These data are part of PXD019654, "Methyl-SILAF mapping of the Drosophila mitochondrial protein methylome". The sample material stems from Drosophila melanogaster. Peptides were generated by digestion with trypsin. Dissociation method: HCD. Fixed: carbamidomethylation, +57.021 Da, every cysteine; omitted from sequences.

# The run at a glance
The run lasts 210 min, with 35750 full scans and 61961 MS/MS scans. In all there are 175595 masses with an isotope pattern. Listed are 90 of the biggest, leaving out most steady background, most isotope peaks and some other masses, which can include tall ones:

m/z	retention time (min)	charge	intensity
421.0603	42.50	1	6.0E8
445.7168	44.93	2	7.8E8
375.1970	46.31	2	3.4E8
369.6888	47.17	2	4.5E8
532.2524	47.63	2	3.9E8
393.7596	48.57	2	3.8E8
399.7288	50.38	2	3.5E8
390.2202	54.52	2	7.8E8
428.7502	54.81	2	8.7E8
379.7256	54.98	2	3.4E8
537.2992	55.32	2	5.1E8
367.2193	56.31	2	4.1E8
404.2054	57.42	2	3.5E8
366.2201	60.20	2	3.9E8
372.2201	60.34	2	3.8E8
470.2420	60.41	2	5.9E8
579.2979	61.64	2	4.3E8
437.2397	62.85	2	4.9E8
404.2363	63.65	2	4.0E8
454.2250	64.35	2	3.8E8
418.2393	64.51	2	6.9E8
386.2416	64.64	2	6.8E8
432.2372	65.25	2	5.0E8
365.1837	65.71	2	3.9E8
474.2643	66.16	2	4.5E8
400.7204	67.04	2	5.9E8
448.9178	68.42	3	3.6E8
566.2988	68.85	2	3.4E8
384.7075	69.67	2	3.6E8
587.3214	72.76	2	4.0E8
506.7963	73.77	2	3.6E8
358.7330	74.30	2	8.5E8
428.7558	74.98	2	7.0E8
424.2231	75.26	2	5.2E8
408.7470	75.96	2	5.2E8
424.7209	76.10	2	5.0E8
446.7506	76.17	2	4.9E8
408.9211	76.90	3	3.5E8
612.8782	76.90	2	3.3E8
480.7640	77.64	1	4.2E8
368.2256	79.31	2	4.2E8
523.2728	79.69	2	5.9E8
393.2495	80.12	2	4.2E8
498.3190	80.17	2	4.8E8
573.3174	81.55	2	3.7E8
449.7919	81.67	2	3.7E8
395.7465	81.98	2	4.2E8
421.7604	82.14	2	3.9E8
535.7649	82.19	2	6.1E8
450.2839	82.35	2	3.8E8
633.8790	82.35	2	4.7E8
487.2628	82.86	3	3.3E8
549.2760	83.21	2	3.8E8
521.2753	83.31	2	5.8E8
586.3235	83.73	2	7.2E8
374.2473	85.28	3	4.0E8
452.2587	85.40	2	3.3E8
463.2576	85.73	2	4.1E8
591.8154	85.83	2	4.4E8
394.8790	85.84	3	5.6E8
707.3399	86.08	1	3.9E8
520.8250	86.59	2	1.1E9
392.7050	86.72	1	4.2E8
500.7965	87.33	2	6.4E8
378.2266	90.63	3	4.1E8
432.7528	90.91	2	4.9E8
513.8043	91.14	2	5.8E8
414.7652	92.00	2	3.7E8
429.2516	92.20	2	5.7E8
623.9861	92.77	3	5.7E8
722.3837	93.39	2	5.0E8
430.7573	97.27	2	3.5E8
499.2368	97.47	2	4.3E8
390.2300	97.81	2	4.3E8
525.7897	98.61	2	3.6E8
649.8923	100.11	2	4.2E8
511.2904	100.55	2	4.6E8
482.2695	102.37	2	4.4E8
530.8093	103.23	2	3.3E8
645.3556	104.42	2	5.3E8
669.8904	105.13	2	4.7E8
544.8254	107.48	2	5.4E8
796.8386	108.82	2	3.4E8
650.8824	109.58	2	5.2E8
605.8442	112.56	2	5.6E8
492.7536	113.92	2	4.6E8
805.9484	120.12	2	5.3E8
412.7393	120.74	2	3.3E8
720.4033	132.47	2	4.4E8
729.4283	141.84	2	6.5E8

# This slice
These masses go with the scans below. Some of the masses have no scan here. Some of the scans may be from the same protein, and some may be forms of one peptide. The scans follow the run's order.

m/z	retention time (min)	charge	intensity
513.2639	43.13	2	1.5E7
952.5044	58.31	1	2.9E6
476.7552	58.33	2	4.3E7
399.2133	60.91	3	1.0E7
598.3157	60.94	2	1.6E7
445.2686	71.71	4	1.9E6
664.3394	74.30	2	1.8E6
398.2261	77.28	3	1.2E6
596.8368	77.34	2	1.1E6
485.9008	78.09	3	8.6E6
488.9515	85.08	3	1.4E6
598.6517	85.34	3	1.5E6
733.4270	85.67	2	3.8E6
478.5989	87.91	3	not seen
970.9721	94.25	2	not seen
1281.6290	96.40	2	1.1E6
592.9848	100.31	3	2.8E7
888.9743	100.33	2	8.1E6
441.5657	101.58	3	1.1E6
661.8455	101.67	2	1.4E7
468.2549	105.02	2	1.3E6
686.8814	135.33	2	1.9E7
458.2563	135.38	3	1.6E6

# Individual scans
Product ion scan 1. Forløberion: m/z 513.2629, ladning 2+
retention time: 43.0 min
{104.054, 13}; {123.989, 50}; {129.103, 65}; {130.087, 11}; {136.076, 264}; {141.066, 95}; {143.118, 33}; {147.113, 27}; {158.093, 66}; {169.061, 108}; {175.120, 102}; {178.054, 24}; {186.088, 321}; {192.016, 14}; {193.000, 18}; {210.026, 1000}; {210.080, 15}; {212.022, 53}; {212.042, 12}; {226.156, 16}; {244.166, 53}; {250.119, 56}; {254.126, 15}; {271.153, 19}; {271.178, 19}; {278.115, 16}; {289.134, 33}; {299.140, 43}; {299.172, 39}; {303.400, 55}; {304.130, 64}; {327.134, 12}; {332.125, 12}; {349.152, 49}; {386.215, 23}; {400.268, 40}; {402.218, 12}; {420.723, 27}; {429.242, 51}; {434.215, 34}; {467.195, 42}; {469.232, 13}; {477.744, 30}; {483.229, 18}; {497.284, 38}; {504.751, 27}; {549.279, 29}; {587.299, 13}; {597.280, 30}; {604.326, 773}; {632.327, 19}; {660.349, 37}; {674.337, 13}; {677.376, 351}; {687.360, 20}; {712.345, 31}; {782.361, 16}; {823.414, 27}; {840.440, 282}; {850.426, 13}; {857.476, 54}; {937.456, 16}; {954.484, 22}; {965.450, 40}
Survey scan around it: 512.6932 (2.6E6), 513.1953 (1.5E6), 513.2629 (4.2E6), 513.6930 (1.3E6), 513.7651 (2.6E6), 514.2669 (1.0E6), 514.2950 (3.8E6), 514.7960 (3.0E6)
Proposed sequence: ANYYNRPK [near certain, 99%]
Protein: Aminomethyltransferase (Gcst, Q5BII9)
Marked peaks:
129.10: y1-H2O
130.09: y1-NH3
136.08: immonium Y
147.11: y1
158.09: a2
169.06: b2-NH3
186.09: b2
226.16: y2-H2O
244.17: y2
332.13: b3-NH3
349.15: b3
400.27: y3
420.72: y6++
434.22: internal YNR
469.23: y7-NH3++
477.74: y7++
497.28: y4-NH3
504.75: precursor-NH3++
597.28: internal YYNR
660.35: y5-NH3
677.38: y5
782.36: b6
823.41: y6-NH3
840.44: y6
937.46: y7-NH3
954.48: y7

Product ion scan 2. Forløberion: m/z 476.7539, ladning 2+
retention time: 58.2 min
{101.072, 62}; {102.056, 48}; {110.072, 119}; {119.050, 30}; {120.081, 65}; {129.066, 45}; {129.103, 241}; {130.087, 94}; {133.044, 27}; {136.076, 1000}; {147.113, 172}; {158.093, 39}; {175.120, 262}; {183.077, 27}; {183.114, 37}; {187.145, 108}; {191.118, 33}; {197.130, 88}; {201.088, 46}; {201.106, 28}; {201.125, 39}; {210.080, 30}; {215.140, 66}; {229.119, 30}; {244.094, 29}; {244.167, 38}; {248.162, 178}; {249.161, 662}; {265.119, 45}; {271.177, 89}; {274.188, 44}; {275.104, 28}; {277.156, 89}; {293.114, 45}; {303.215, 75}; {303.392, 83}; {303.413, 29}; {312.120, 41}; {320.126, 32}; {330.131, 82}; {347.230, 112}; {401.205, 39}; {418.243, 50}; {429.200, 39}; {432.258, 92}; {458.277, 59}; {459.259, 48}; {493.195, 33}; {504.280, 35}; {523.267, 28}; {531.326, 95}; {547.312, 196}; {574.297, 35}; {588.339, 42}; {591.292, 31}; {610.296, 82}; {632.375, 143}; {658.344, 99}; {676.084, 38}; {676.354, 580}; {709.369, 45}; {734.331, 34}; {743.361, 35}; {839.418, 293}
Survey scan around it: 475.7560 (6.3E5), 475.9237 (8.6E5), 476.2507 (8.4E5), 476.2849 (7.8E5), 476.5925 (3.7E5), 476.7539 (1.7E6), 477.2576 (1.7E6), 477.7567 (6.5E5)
Proposed sequence: LYEAEVTK [near certain, 99%]
Protein: Aminomethyltransferase (Gcst, Q5BII9)
Marked peaks:
102.06: immonium E
129.10: y1-H2O
130.09: y1-NH3
136.08: immonium Y
147.11: y1
183.08: internal EA-H2O
183.11: internal VT-H2O
201.09: internal EA
201.13: internal VT
229.12: internal EV
248.16: y2
249.16: a2
265.12: internal YE-CO
275.10: internal YE-H2O
277.16: b2
293.11: internal YE
312.12: internal EAE-H2O
330.13: internal EAE
347.23: y3
401.21: internal AEVT
429.20: internal EAEV
493.20: internal YEAE
547.31: y5
658.34: y6-H2O
676.35: y6
839.42: y7

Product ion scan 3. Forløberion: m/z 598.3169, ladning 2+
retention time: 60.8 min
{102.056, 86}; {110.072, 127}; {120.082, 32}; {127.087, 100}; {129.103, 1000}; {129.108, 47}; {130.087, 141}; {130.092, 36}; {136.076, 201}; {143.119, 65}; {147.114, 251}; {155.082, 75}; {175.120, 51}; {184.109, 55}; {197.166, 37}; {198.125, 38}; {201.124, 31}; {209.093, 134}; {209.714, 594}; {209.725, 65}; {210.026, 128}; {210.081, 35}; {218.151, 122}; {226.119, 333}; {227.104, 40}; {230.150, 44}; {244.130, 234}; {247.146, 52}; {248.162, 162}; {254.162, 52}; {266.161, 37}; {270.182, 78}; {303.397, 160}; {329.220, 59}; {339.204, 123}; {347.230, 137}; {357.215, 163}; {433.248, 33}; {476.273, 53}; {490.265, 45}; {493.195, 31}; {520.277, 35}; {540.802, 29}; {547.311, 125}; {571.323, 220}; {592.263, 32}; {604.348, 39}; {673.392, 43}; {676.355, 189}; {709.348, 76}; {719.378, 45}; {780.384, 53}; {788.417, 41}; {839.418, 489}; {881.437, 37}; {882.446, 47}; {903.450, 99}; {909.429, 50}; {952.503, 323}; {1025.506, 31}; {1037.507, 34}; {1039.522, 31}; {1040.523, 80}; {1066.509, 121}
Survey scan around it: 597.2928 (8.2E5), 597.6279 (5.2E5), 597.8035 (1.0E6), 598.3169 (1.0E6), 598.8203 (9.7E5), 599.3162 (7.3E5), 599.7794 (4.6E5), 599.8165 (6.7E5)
Against scan 2, this peptide measures about 243.13 Da heavier. Shared peaks include scan 2's y1, y2, y3, y5, y6 and y7. Moved by the same mass: that scan's b2 to 520.28 (b4 here).
Proposed sequence: DKLYEAEVTK [near certain, 99%]
Protein: Aminomethyltransferase (Gcst, Q5BII9)
Marked peaks:
102.06: immonium E
129.10: y1-H2O
130.09: y1-NH3
136.08: immonium Y
147.11: y1
201.12: internal VT
226.12: b2-H2O
227.10: b2-NH3
230.15: y2-H2O
244.13: b2
248.16: y2
329.22: a3
339.20: b3-H2O
347.23: y3
357.22: b3
476.27: y4
493.20: internal YEAE
520.28: b4
540.80: y9++
547.31: y5
676.36: y6
839.42: y7
952.50: y8

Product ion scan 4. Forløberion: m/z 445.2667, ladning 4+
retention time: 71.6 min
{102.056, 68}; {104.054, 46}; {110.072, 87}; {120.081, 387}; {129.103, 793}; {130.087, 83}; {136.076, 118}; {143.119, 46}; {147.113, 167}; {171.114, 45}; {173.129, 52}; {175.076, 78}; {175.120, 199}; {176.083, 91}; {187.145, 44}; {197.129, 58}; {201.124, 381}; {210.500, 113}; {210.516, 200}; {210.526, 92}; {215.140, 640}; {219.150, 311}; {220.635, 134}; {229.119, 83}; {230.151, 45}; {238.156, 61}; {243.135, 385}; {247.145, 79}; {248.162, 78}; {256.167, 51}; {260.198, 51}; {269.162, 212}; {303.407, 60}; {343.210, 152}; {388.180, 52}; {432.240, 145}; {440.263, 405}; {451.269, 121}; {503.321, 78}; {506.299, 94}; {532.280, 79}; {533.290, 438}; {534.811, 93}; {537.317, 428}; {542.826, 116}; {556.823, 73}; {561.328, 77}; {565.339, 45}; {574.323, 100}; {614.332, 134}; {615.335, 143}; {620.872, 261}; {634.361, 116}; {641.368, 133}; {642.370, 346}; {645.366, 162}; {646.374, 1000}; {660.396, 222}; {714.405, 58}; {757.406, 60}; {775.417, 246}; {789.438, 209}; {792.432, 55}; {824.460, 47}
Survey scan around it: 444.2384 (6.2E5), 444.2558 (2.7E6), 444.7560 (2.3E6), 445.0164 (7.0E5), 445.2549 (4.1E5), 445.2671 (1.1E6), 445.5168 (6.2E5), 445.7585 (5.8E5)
Proposed sequence: RRVGLQMLGTKPPPAR via the M+1 peak [very likely, 90%]
Protein: Aminomethyltransferase (Gcst, Q5BII9)
Marked peaks:
104.05: immonium M
175.12: y1
220.64: y4++
269.16: y5++
343.21: y3
440.26: y4
506.30: b9++
537.32: y5
556.82: b10++
620.87: b11++
660.40: b12-H2O++
824.46: b7-NH3

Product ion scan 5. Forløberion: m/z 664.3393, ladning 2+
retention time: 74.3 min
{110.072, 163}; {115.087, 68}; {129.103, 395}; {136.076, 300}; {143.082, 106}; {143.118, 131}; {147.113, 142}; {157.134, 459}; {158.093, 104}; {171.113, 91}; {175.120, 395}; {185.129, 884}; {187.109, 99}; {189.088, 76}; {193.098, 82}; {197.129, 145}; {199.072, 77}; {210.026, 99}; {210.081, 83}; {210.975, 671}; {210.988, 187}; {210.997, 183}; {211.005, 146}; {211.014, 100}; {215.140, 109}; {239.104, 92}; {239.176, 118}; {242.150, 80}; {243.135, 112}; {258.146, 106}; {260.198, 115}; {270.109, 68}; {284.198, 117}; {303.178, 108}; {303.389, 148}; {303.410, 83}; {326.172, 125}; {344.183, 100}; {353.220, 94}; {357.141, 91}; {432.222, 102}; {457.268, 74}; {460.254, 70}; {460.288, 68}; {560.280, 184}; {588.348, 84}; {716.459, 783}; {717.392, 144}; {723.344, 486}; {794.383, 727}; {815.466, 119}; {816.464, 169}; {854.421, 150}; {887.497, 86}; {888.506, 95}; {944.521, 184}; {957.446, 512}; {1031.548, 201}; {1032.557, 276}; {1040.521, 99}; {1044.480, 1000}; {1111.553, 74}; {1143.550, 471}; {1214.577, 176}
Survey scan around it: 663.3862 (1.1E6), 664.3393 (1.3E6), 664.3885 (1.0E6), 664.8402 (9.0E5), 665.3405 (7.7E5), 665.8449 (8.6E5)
Proposed sequence: IAVSYAYQEQR [near certain, 99%]
Protein: isoleucine--tRNA ligase (CG5414-RA, C4XVL0)
Marked peaks:
136.08: immonium Y
143.12: internal AV-CO
157.13: a2
158.09: y1-NH3
171.11: internal AV
175.12: y1
185.13: b2
187.11: internal VS
258.15: internal AVS
284.20: b3
303.18: y2
353.22: b4-H2O
432.22: y3
560.28: y4
723.34: y5
794.38: y6
957.45: y7
1044.48: y8
1143.55: y9
1214.58: y10

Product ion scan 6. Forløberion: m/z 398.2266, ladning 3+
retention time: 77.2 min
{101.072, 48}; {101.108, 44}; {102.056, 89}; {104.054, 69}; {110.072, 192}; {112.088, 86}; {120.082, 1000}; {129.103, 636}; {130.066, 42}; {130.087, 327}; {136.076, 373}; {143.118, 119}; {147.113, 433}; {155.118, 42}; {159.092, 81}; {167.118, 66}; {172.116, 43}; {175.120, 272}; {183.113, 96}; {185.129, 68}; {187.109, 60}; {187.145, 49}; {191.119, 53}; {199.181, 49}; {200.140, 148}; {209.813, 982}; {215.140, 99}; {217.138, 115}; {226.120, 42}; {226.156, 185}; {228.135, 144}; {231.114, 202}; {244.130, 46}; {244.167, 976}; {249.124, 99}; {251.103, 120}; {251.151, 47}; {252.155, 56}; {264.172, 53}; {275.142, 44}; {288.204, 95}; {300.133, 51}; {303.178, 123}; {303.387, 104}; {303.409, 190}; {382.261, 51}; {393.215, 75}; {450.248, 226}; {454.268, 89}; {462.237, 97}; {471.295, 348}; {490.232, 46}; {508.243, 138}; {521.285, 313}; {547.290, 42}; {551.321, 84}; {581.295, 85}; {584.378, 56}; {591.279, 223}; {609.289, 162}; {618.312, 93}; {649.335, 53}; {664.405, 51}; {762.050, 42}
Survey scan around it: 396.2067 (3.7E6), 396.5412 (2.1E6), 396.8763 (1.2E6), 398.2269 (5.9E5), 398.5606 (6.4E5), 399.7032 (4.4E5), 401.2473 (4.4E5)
Proposed sequence: KYTDTINLPK [near certain, 99%]
Protein: isoleucine--tRNA ligase (CG5414-RA, C4XVL0)
Marked peaks:
101.11: a1
129.10: y1-H2O
130.09: y1-NH3
136.08: immonium Y
147.11: y1
226.16: y2-H2O
244.17: y2
264.17: a2
275.14: b2-NH3
393.22: b3
454.27: y4-NH3
471.30: y4
490.23: b4-H2O
508.24: b4
581.30: a5
584.38: y5
591.28: b5-H2O
609.29: b5

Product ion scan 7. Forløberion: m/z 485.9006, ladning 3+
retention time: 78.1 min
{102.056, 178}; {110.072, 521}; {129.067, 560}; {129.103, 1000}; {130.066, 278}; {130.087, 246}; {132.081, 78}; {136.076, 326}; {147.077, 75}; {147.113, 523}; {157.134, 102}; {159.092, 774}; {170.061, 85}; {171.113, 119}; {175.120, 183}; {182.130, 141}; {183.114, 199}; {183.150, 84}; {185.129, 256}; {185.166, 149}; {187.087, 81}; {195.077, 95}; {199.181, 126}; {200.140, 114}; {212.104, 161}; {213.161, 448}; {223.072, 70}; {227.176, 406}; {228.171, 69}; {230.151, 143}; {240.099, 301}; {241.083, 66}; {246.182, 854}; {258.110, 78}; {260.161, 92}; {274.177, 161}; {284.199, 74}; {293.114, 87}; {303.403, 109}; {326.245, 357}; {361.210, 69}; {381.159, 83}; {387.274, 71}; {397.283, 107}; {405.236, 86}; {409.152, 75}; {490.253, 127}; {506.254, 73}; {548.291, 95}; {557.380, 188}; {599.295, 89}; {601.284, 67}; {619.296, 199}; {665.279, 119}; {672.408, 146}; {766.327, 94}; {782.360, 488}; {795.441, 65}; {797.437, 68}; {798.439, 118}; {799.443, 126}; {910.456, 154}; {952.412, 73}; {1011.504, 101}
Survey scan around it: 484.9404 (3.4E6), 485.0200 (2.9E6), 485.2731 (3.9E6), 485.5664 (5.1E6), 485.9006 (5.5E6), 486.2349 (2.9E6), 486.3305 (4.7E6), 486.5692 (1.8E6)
Proposed sequence: no confident match

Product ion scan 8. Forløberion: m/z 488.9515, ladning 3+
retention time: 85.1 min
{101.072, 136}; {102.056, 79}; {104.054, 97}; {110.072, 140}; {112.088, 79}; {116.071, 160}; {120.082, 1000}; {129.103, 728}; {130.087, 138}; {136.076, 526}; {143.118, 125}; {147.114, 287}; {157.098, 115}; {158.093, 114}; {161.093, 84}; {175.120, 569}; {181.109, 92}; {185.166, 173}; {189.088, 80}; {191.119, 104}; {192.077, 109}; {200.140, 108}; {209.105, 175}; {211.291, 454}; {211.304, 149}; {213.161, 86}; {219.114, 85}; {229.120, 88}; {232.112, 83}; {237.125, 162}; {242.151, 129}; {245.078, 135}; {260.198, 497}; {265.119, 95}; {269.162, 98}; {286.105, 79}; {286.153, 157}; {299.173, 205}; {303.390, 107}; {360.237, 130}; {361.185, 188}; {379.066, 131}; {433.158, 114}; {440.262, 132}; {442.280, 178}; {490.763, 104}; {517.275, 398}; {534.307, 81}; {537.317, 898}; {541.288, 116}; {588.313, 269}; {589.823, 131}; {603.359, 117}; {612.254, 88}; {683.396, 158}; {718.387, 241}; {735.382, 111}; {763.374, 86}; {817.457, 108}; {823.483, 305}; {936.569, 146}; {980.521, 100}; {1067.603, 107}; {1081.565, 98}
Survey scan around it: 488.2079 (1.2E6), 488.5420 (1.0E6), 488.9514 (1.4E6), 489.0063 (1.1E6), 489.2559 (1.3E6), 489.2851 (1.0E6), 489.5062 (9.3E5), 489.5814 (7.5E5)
Proposed sequence: VGLQMLGTKPPPAR [near certain, 99%]
Protein: Aminomethyltransferase (Gcst, Q5BII9)
Marked peaks:
101.07: immonium Q
104.05: immonium M
112.09: immonium R-NH3
129.10: a2
157.10: b2
158.09: y1-NH3
175.12: y1
269.16: y5++
299.17: internal GLQ
440.26: y4
534.31: y10++
537.32: y5
589.82: y11-NH3++
683.40: y13++
823.48: y8
936.57: y9
1067.60: y10

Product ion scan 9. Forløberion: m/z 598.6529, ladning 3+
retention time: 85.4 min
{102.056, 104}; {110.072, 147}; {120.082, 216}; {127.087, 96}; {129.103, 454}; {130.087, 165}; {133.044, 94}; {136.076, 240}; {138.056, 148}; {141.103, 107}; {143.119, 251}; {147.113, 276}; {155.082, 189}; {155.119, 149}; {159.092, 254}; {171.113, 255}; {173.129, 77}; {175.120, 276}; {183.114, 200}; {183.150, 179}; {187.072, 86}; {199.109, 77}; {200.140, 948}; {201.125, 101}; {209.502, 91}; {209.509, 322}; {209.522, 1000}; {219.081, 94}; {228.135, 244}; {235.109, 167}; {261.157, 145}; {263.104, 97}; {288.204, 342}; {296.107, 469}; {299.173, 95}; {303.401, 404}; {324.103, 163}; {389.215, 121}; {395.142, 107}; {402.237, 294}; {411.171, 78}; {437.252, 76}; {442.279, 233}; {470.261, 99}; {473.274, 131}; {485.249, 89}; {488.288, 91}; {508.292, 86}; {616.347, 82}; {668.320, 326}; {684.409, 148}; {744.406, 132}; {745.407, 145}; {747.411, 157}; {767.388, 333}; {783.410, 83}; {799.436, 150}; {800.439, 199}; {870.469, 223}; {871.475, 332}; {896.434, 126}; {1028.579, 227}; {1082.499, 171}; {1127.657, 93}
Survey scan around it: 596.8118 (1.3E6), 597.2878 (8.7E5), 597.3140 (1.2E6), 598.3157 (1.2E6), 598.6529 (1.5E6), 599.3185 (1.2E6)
Proposed sequence: NIAM[Oxidation]GYVAENLKAPGTK via the M+1 peak [very likely, 90%]
Protein: Aminomethyltransferase (Gcst, Q5BII9)
Marked peaks:
102.06: immonium E
129.10: y1-H2O
130.09: y1-NH3
136.08: immonium Y
147.11: y1
200.14: a2
228.14: b2
299.17: b3
402.24: y4
473.27: y5
783.41: y15++
1028.58: y10
1127.66: y11

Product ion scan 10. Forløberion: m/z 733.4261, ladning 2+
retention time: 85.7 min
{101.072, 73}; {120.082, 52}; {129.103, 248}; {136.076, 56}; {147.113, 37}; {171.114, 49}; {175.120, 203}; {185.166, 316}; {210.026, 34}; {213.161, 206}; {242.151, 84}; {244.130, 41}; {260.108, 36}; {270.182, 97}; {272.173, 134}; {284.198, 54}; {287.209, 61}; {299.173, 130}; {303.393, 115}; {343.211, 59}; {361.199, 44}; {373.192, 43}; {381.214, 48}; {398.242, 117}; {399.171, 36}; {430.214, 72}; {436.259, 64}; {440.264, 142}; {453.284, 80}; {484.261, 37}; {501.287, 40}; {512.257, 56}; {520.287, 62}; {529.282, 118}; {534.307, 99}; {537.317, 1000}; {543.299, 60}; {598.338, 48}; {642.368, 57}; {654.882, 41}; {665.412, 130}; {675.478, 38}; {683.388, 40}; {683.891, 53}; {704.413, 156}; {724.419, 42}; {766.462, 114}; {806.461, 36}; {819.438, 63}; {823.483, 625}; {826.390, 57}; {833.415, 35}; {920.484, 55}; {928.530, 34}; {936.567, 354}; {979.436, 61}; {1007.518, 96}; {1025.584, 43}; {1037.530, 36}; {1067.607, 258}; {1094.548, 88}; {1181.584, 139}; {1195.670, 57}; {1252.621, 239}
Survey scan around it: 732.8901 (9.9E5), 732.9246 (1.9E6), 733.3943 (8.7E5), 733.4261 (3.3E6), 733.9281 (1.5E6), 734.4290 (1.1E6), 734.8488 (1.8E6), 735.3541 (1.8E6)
Proposed sequence: VGLQMLGTKPPPAR via the M+1 peak [near certain, 99%]
Protein: Aminomethyltransferase (Gcst, Q5BII9)
Marked peaks:
101.07: immonium Q
129.10: a2
171.11: internal GL
175.12: y1
242.15: internal LQ
260.11: internal QM
270.18: b3
299.17: internal GLQ
343.21: y3
373.19: internal LQM
381.21: b4-NH3
398.24: b4
430.21: internal GLQM
440.26: y4
501.29: a5
512.26: b5-NH3
520.29: y5-NH3
529.28: b5
534.31: y10++
537.32: y5
598.34: y11++
642.37: b6
654.88: y12++
665.41: y6
683.39: y13++
683.89: y13++ iso1
724.42: precursor-NH3++
766.46: y7
806.46: y8-NH3
823.48: y8
928.53: b9
936.57: y9
1025.58: b10
1067.61: y10
1195.67: y11

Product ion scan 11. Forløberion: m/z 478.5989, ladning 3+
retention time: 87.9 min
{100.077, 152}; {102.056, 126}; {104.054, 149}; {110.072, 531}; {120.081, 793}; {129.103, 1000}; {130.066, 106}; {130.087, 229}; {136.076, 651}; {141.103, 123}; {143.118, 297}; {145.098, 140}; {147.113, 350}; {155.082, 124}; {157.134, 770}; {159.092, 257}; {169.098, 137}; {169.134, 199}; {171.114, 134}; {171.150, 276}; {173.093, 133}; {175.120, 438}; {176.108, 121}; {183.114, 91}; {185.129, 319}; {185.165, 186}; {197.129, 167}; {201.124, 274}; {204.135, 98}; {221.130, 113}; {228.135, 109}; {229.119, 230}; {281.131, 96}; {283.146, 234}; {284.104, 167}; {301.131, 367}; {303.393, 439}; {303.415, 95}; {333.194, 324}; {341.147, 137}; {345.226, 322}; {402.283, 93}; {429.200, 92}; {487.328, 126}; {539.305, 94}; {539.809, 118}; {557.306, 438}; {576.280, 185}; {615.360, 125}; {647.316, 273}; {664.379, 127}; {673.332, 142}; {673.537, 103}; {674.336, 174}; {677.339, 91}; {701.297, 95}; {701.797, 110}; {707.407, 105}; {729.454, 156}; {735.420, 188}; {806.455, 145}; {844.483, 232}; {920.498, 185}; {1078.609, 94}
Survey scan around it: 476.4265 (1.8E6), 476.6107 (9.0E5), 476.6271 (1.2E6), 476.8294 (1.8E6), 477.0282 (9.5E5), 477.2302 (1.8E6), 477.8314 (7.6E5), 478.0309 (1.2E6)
Proposed sequence: ATEVINAAFDVKR [near certain, 99%]
Protein: isoleucine--tRNA ligase (CG5414-RA, C4XVL0)
Marked peaks:
102.06: immonium E
120.08: immonium F
145.10: a2
155.08: b2-H2O
173.09: b2
175.12: y1
402.28: y3
664.38: y5
735.42: y6
806.46: y7
920.50: y8

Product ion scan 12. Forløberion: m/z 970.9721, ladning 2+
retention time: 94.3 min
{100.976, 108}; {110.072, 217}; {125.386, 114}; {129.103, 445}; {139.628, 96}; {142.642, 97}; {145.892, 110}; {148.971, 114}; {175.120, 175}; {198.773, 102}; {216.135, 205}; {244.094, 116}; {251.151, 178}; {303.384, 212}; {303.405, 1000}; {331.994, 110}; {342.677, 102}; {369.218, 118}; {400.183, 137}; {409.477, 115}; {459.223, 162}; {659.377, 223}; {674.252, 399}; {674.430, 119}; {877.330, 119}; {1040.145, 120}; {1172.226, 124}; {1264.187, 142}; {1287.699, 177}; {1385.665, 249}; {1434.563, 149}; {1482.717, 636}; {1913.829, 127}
Proposed sequence: SKNEPPSYTYDELIER [very likely, 90%]
Protein: LD40450p (Dmel\CG11309, Q9VP51)
Marked peaks:
175.12: y1
216.14: b2
459.22: b4
659.38: y5
1385.67: y11
1482.72: y12

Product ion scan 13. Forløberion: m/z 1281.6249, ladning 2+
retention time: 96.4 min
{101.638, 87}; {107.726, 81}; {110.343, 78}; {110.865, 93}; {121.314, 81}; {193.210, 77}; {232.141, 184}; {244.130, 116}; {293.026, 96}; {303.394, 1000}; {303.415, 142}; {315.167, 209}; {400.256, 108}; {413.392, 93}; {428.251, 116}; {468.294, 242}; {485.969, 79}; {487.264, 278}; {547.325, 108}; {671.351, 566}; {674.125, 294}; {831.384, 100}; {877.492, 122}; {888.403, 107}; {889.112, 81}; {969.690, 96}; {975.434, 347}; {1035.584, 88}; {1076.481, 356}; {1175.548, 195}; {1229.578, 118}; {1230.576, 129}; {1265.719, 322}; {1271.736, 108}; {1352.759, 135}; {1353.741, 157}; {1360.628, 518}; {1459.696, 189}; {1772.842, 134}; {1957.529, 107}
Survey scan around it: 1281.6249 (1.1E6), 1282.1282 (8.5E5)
Proposed sequence: SGVAIFSQGQQVGQVTSGCPSPSAGR [near certain, 99%]
Protein: Aminomethyltransferase (Gcst, Q5BII9)
Marked peaks:
232.14: y2
244.13: b3
315.17: b4
400.26: a5
428.25: b5
487.26: y5
671.35: y7
831.38: y8
888.40: y9
975.43: y10
1076.48: y11
1175.55: y12
1360.63: y14
1459.70: y15
1772.84: y18

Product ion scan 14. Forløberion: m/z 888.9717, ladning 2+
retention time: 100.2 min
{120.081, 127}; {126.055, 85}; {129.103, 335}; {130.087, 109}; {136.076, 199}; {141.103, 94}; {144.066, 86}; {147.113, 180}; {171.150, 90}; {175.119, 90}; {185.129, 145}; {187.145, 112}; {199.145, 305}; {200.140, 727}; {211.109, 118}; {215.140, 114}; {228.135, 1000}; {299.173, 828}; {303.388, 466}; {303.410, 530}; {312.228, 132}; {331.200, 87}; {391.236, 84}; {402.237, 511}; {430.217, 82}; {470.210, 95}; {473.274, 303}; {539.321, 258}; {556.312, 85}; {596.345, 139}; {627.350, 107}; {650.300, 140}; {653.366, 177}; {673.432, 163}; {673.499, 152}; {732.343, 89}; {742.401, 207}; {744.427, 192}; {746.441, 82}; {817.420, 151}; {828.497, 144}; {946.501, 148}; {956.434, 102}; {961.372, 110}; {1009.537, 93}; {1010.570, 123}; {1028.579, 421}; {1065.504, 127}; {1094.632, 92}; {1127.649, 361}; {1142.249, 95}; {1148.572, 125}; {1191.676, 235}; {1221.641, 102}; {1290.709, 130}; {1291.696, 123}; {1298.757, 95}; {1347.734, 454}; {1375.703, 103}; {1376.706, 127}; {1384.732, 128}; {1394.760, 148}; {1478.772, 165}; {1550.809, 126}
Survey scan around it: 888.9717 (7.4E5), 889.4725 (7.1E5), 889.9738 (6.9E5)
Proposed sequence: NIAMGYVAENLKAPGTK [near certain, 99%]
Protein: Aminomethyltransferase (Gcst, Q5BII9)
Marked peaks:
129.10: y1-H2O
130.09: y1-NH3
136.08: immonium Y
147.11: y1
185.13: internal IA
200.14: a2
211.11: b2-NH3
228.14: b2
299.17: b3
402.24: y4
430.22: b4
470.21: b5-NH3
473.27: y5
650.30: b6
732.34: b7-NH3
828.50: y8
1010.57: y10-H2O
1028.58: y10
1127.65: y11
1290.71: y12
1347.73: y13
1375.70: b13
1376.71: b13 iso1
1478.77: y14

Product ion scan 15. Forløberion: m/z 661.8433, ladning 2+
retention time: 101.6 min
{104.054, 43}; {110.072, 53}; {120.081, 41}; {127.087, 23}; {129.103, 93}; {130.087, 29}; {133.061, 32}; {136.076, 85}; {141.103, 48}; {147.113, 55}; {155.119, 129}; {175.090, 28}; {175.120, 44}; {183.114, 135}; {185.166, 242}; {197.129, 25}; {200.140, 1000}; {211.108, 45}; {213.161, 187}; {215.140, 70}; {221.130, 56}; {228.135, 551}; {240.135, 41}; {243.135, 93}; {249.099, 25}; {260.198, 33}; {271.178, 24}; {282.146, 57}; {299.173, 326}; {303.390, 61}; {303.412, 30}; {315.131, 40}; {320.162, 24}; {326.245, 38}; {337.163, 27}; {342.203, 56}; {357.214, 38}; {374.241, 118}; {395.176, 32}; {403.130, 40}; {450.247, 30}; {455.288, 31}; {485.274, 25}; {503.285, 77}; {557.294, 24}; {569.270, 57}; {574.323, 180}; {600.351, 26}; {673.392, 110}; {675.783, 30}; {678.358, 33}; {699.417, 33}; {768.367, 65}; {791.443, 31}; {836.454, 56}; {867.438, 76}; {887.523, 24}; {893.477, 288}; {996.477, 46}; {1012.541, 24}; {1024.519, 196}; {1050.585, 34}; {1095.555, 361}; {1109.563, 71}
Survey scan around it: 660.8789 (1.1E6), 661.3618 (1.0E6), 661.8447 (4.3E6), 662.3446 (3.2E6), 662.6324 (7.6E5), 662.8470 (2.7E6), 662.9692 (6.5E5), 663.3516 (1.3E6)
Against scan 14, the neutral mass is about 454.26 Da lighter. Shared peaks include that scan's b2, b3 and y1. Moved by the same mass: scan 14's y8 to 374.24 (y3 here), y10 to 574.32 (y5 here), y11 to 673.39 (y6 here), y12 to 836.45 (y7 here), y13 to 893.48 (y8 here).
Proposed sequence: NIAMGYVAENLK [near certain, 99%]
Protein: Aminomethyltransferase (Gcst, Q5BII9)
Marked peaks:
104.05: immonium M
129.10: y1-H2O
130.09: y1-NH3
136.08: immonium Y
147.11: y1
200.14: a2
211.11: b2-NH3
228.14: b2
260.20: y2
271.18: a3
282.15: b3-NH3
299.17: b3
315.13: internal AEN
320.16: internal GYV
357.21: y3-NH3
374.24: y3
485.27: y4-H2O
503.29: y4
557.29: y5-NH3
574.32: y5
673.39: y6
836.45: y7
893.48: y8
1024.52: y9
1095.56: y10

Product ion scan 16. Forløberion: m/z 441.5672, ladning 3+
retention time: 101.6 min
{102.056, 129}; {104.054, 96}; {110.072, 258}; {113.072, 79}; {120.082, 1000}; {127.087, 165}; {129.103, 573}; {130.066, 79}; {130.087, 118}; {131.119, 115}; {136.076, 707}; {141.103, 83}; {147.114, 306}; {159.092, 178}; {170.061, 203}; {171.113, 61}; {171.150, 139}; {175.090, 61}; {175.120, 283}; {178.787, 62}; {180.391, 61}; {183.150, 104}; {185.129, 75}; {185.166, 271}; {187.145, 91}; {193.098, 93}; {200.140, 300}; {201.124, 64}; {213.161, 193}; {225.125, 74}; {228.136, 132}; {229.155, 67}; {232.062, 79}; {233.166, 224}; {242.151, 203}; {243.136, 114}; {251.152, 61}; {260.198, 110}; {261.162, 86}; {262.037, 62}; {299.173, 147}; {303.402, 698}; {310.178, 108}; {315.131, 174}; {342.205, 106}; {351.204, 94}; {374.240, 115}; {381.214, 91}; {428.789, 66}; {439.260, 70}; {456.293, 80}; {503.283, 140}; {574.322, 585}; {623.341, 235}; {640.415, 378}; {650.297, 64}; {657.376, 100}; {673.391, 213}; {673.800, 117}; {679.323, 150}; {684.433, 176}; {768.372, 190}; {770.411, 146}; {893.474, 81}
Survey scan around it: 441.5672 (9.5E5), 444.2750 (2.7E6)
Same neutral mass as scan 15, in a different charge state and at about the same time. Recurring here: that scan's b3, y1, y2, y3, y4, y5, y6 and y8.
Proposed sequence: NIAMGYVAENLK [near certain, 99%]
Protein: Aminomethyltransferase (Gcst, Q5BII9)
Marked peaks:
102.06: immonium E
104.05: immonium M
129.10: y1-H2O
130.09: y1-NH3
136.08: immonium Y
147.11: y1
200.14: a2
228.14: b2
260.20: y2
299.17: b3
315.13: internal AEN
374.24: y3
503.28: y4
574.32: y5
650.30: b6
673.39: y6
893.47: y8

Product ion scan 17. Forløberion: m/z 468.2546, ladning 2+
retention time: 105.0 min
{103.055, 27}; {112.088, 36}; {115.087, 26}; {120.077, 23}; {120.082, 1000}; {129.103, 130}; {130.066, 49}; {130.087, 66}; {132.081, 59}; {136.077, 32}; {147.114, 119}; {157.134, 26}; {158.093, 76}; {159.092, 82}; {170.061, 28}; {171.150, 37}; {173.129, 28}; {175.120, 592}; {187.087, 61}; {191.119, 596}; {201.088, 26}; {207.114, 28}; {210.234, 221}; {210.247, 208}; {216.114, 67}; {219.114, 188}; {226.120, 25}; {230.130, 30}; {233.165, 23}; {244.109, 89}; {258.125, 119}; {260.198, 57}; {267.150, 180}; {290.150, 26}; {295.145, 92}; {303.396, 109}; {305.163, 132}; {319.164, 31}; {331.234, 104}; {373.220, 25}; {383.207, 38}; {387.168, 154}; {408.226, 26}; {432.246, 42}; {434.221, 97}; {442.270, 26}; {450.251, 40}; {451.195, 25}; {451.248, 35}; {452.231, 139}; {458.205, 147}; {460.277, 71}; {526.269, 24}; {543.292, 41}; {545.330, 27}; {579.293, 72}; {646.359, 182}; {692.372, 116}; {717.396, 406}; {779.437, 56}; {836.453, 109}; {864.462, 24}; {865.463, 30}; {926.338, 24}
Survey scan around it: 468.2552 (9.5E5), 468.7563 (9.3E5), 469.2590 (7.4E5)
Proposed sequence: AFAWEAIK [near certain, 99%]
Protein: isoleucine--tRNA ligase (CG5414-RA, C4XVL0)
Marked peaks:
120.08: immonium F
129.10: y1-H2O
130.09: y1-NH3
147.11: y1
159.09: immonium W
191.12: a2
201.09: internal EA
219.11: b2
230.13: internal AW-CO
258.13: internal AW
260.20: y2
290.15: b3
331.23: y3
387.17: internal AWE
442.27: y4-H2O
458.21: internal AWEA
460.28: y4
646.36: y5
717.40: y6
864.46: y7

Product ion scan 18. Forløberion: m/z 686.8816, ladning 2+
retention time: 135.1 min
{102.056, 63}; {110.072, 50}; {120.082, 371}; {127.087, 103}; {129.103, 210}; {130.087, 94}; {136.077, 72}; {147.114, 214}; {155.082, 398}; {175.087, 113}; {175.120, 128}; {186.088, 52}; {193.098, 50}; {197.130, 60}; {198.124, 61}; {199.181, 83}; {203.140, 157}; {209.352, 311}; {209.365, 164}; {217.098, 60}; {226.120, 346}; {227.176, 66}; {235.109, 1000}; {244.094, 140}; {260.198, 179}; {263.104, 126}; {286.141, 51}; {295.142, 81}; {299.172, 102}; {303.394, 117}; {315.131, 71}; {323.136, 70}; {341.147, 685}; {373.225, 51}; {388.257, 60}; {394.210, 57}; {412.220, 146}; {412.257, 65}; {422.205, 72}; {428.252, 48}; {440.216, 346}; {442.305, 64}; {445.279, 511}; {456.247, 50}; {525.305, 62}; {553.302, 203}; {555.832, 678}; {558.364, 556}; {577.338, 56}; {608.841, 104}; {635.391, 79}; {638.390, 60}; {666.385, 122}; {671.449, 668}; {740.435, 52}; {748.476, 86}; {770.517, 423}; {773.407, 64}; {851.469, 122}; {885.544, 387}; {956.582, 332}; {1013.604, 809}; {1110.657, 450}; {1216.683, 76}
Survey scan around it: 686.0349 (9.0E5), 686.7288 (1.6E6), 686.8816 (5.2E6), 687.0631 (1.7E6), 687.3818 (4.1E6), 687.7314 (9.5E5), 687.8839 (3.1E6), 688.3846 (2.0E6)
Proposed sequence: DFPGADVILGQLK [near certain, 99%]
Protein: Aminomethyltransferase (Gcst, Q5BII9)
Marked peaks:
120.08: immonium F
127.09: internal PG-CO
129.10: y1-H2O
130.09: y1-NH3
147.11: y1
155.08: internal PG
186.09: internal GQ
199.18: internal IL-CO
226.12: internal PGA
227.18: internal IL
235.11: a2
244.09: internal GAD
260.20: y2
263.10: b2
286.14: internal ADV
299.17: internal LGQ
341.15: internal PGAD
388.26: y3
412.26: internal ILGQ
428.25: y4-NH3
440.22: internal PGADV
445.28: y4
553.30: internal PGADVI
555.83: y11++
558.36: y5
671.45: y6
770.52: y7
885.54: y8
956.58: y9
1013.60: y10
1110.66: y11

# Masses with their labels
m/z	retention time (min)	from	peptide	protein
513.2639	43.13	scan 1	ANYYNRPK	Gcst
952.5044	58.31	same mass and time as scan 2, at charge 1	LYEAEVTK	Gcst
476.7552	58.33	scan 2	LYEAEVTK	Gcst
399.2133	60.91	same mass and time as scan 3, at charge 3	DKLYEAEVTK	Gcst
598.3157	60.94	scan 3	DKLYEAEVTK	Gcst
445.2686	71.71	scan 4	RRVGLQMLGTKPPPAR via the M+1 peak	Gcst
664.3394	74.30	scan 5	IAVSYAYQEQR	isoleucine--tRNA ligase (C4XVL0)
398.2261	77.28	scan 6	KYTDTINLPK	isoleucine--tRNA ligase (C4XVL0)
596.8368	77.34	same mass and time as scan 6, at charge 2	KYTDTINLPK	isoleucine--tRNA ligase (C4XVL0)
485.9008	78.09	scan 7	not assigned	-
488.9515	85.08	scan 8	VGLQMLGTKPPPAR	Gcst
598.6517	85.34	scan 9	NIAM[Oxidation]GYVAENLKAPGTK via the M+1 peak	Gcst
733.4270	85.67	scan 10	VGLQMLGTKPPPAR via the M+1 peak	Gcst
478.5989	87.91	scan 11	ATEVINAAFDVKR	isoleucine--tRNA ligase (C4XVL0)
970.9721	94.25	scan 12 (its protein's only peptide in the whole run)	SKNEPPSYTYDELIER	LD40450p (Q9VP51) (rests on one peptide)
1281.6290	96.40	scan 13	SGVAIFSQGQQVGQVTSGCPSPSAGR	Gcst
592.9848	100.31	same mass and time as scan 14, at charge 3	NIAMGYVAENLKAPGTK	Gcst
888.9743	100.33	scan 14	NIAMGYVAENLKAPGTK	Gcst
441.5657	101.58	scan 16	NIAMGYVAENLK	Gcst
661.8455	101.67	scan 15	NIAMGYVAENLK	Gcst
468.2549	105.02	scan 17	AFAWEAIK	isoleucine--tRNA ligase (C4XVL0)
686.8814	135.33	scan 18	DFPGADVILGQLK	Gcst
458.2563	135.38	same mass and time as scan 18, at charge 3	DFPGADVILGQLK	Gcst

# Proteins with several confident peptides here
- Scans 1, 2, 3, 4, 8, 9, 10, 13, 14, 15, 16 and 18: 9 peptides of Aminomethyltransferase (Gcst, Q5BII9). These scans cover residues 303-315, 321-379, 386-395 and 401-408 of its 409 residues.
- Scans 5, 6, 11 and 17: 4 peptides of isoleucine--tRNA ligase (CG5414-RA, C4XVL0). These scans cover residues 33-42, 66-76, 155-162 and 832-844 of its 946 residues.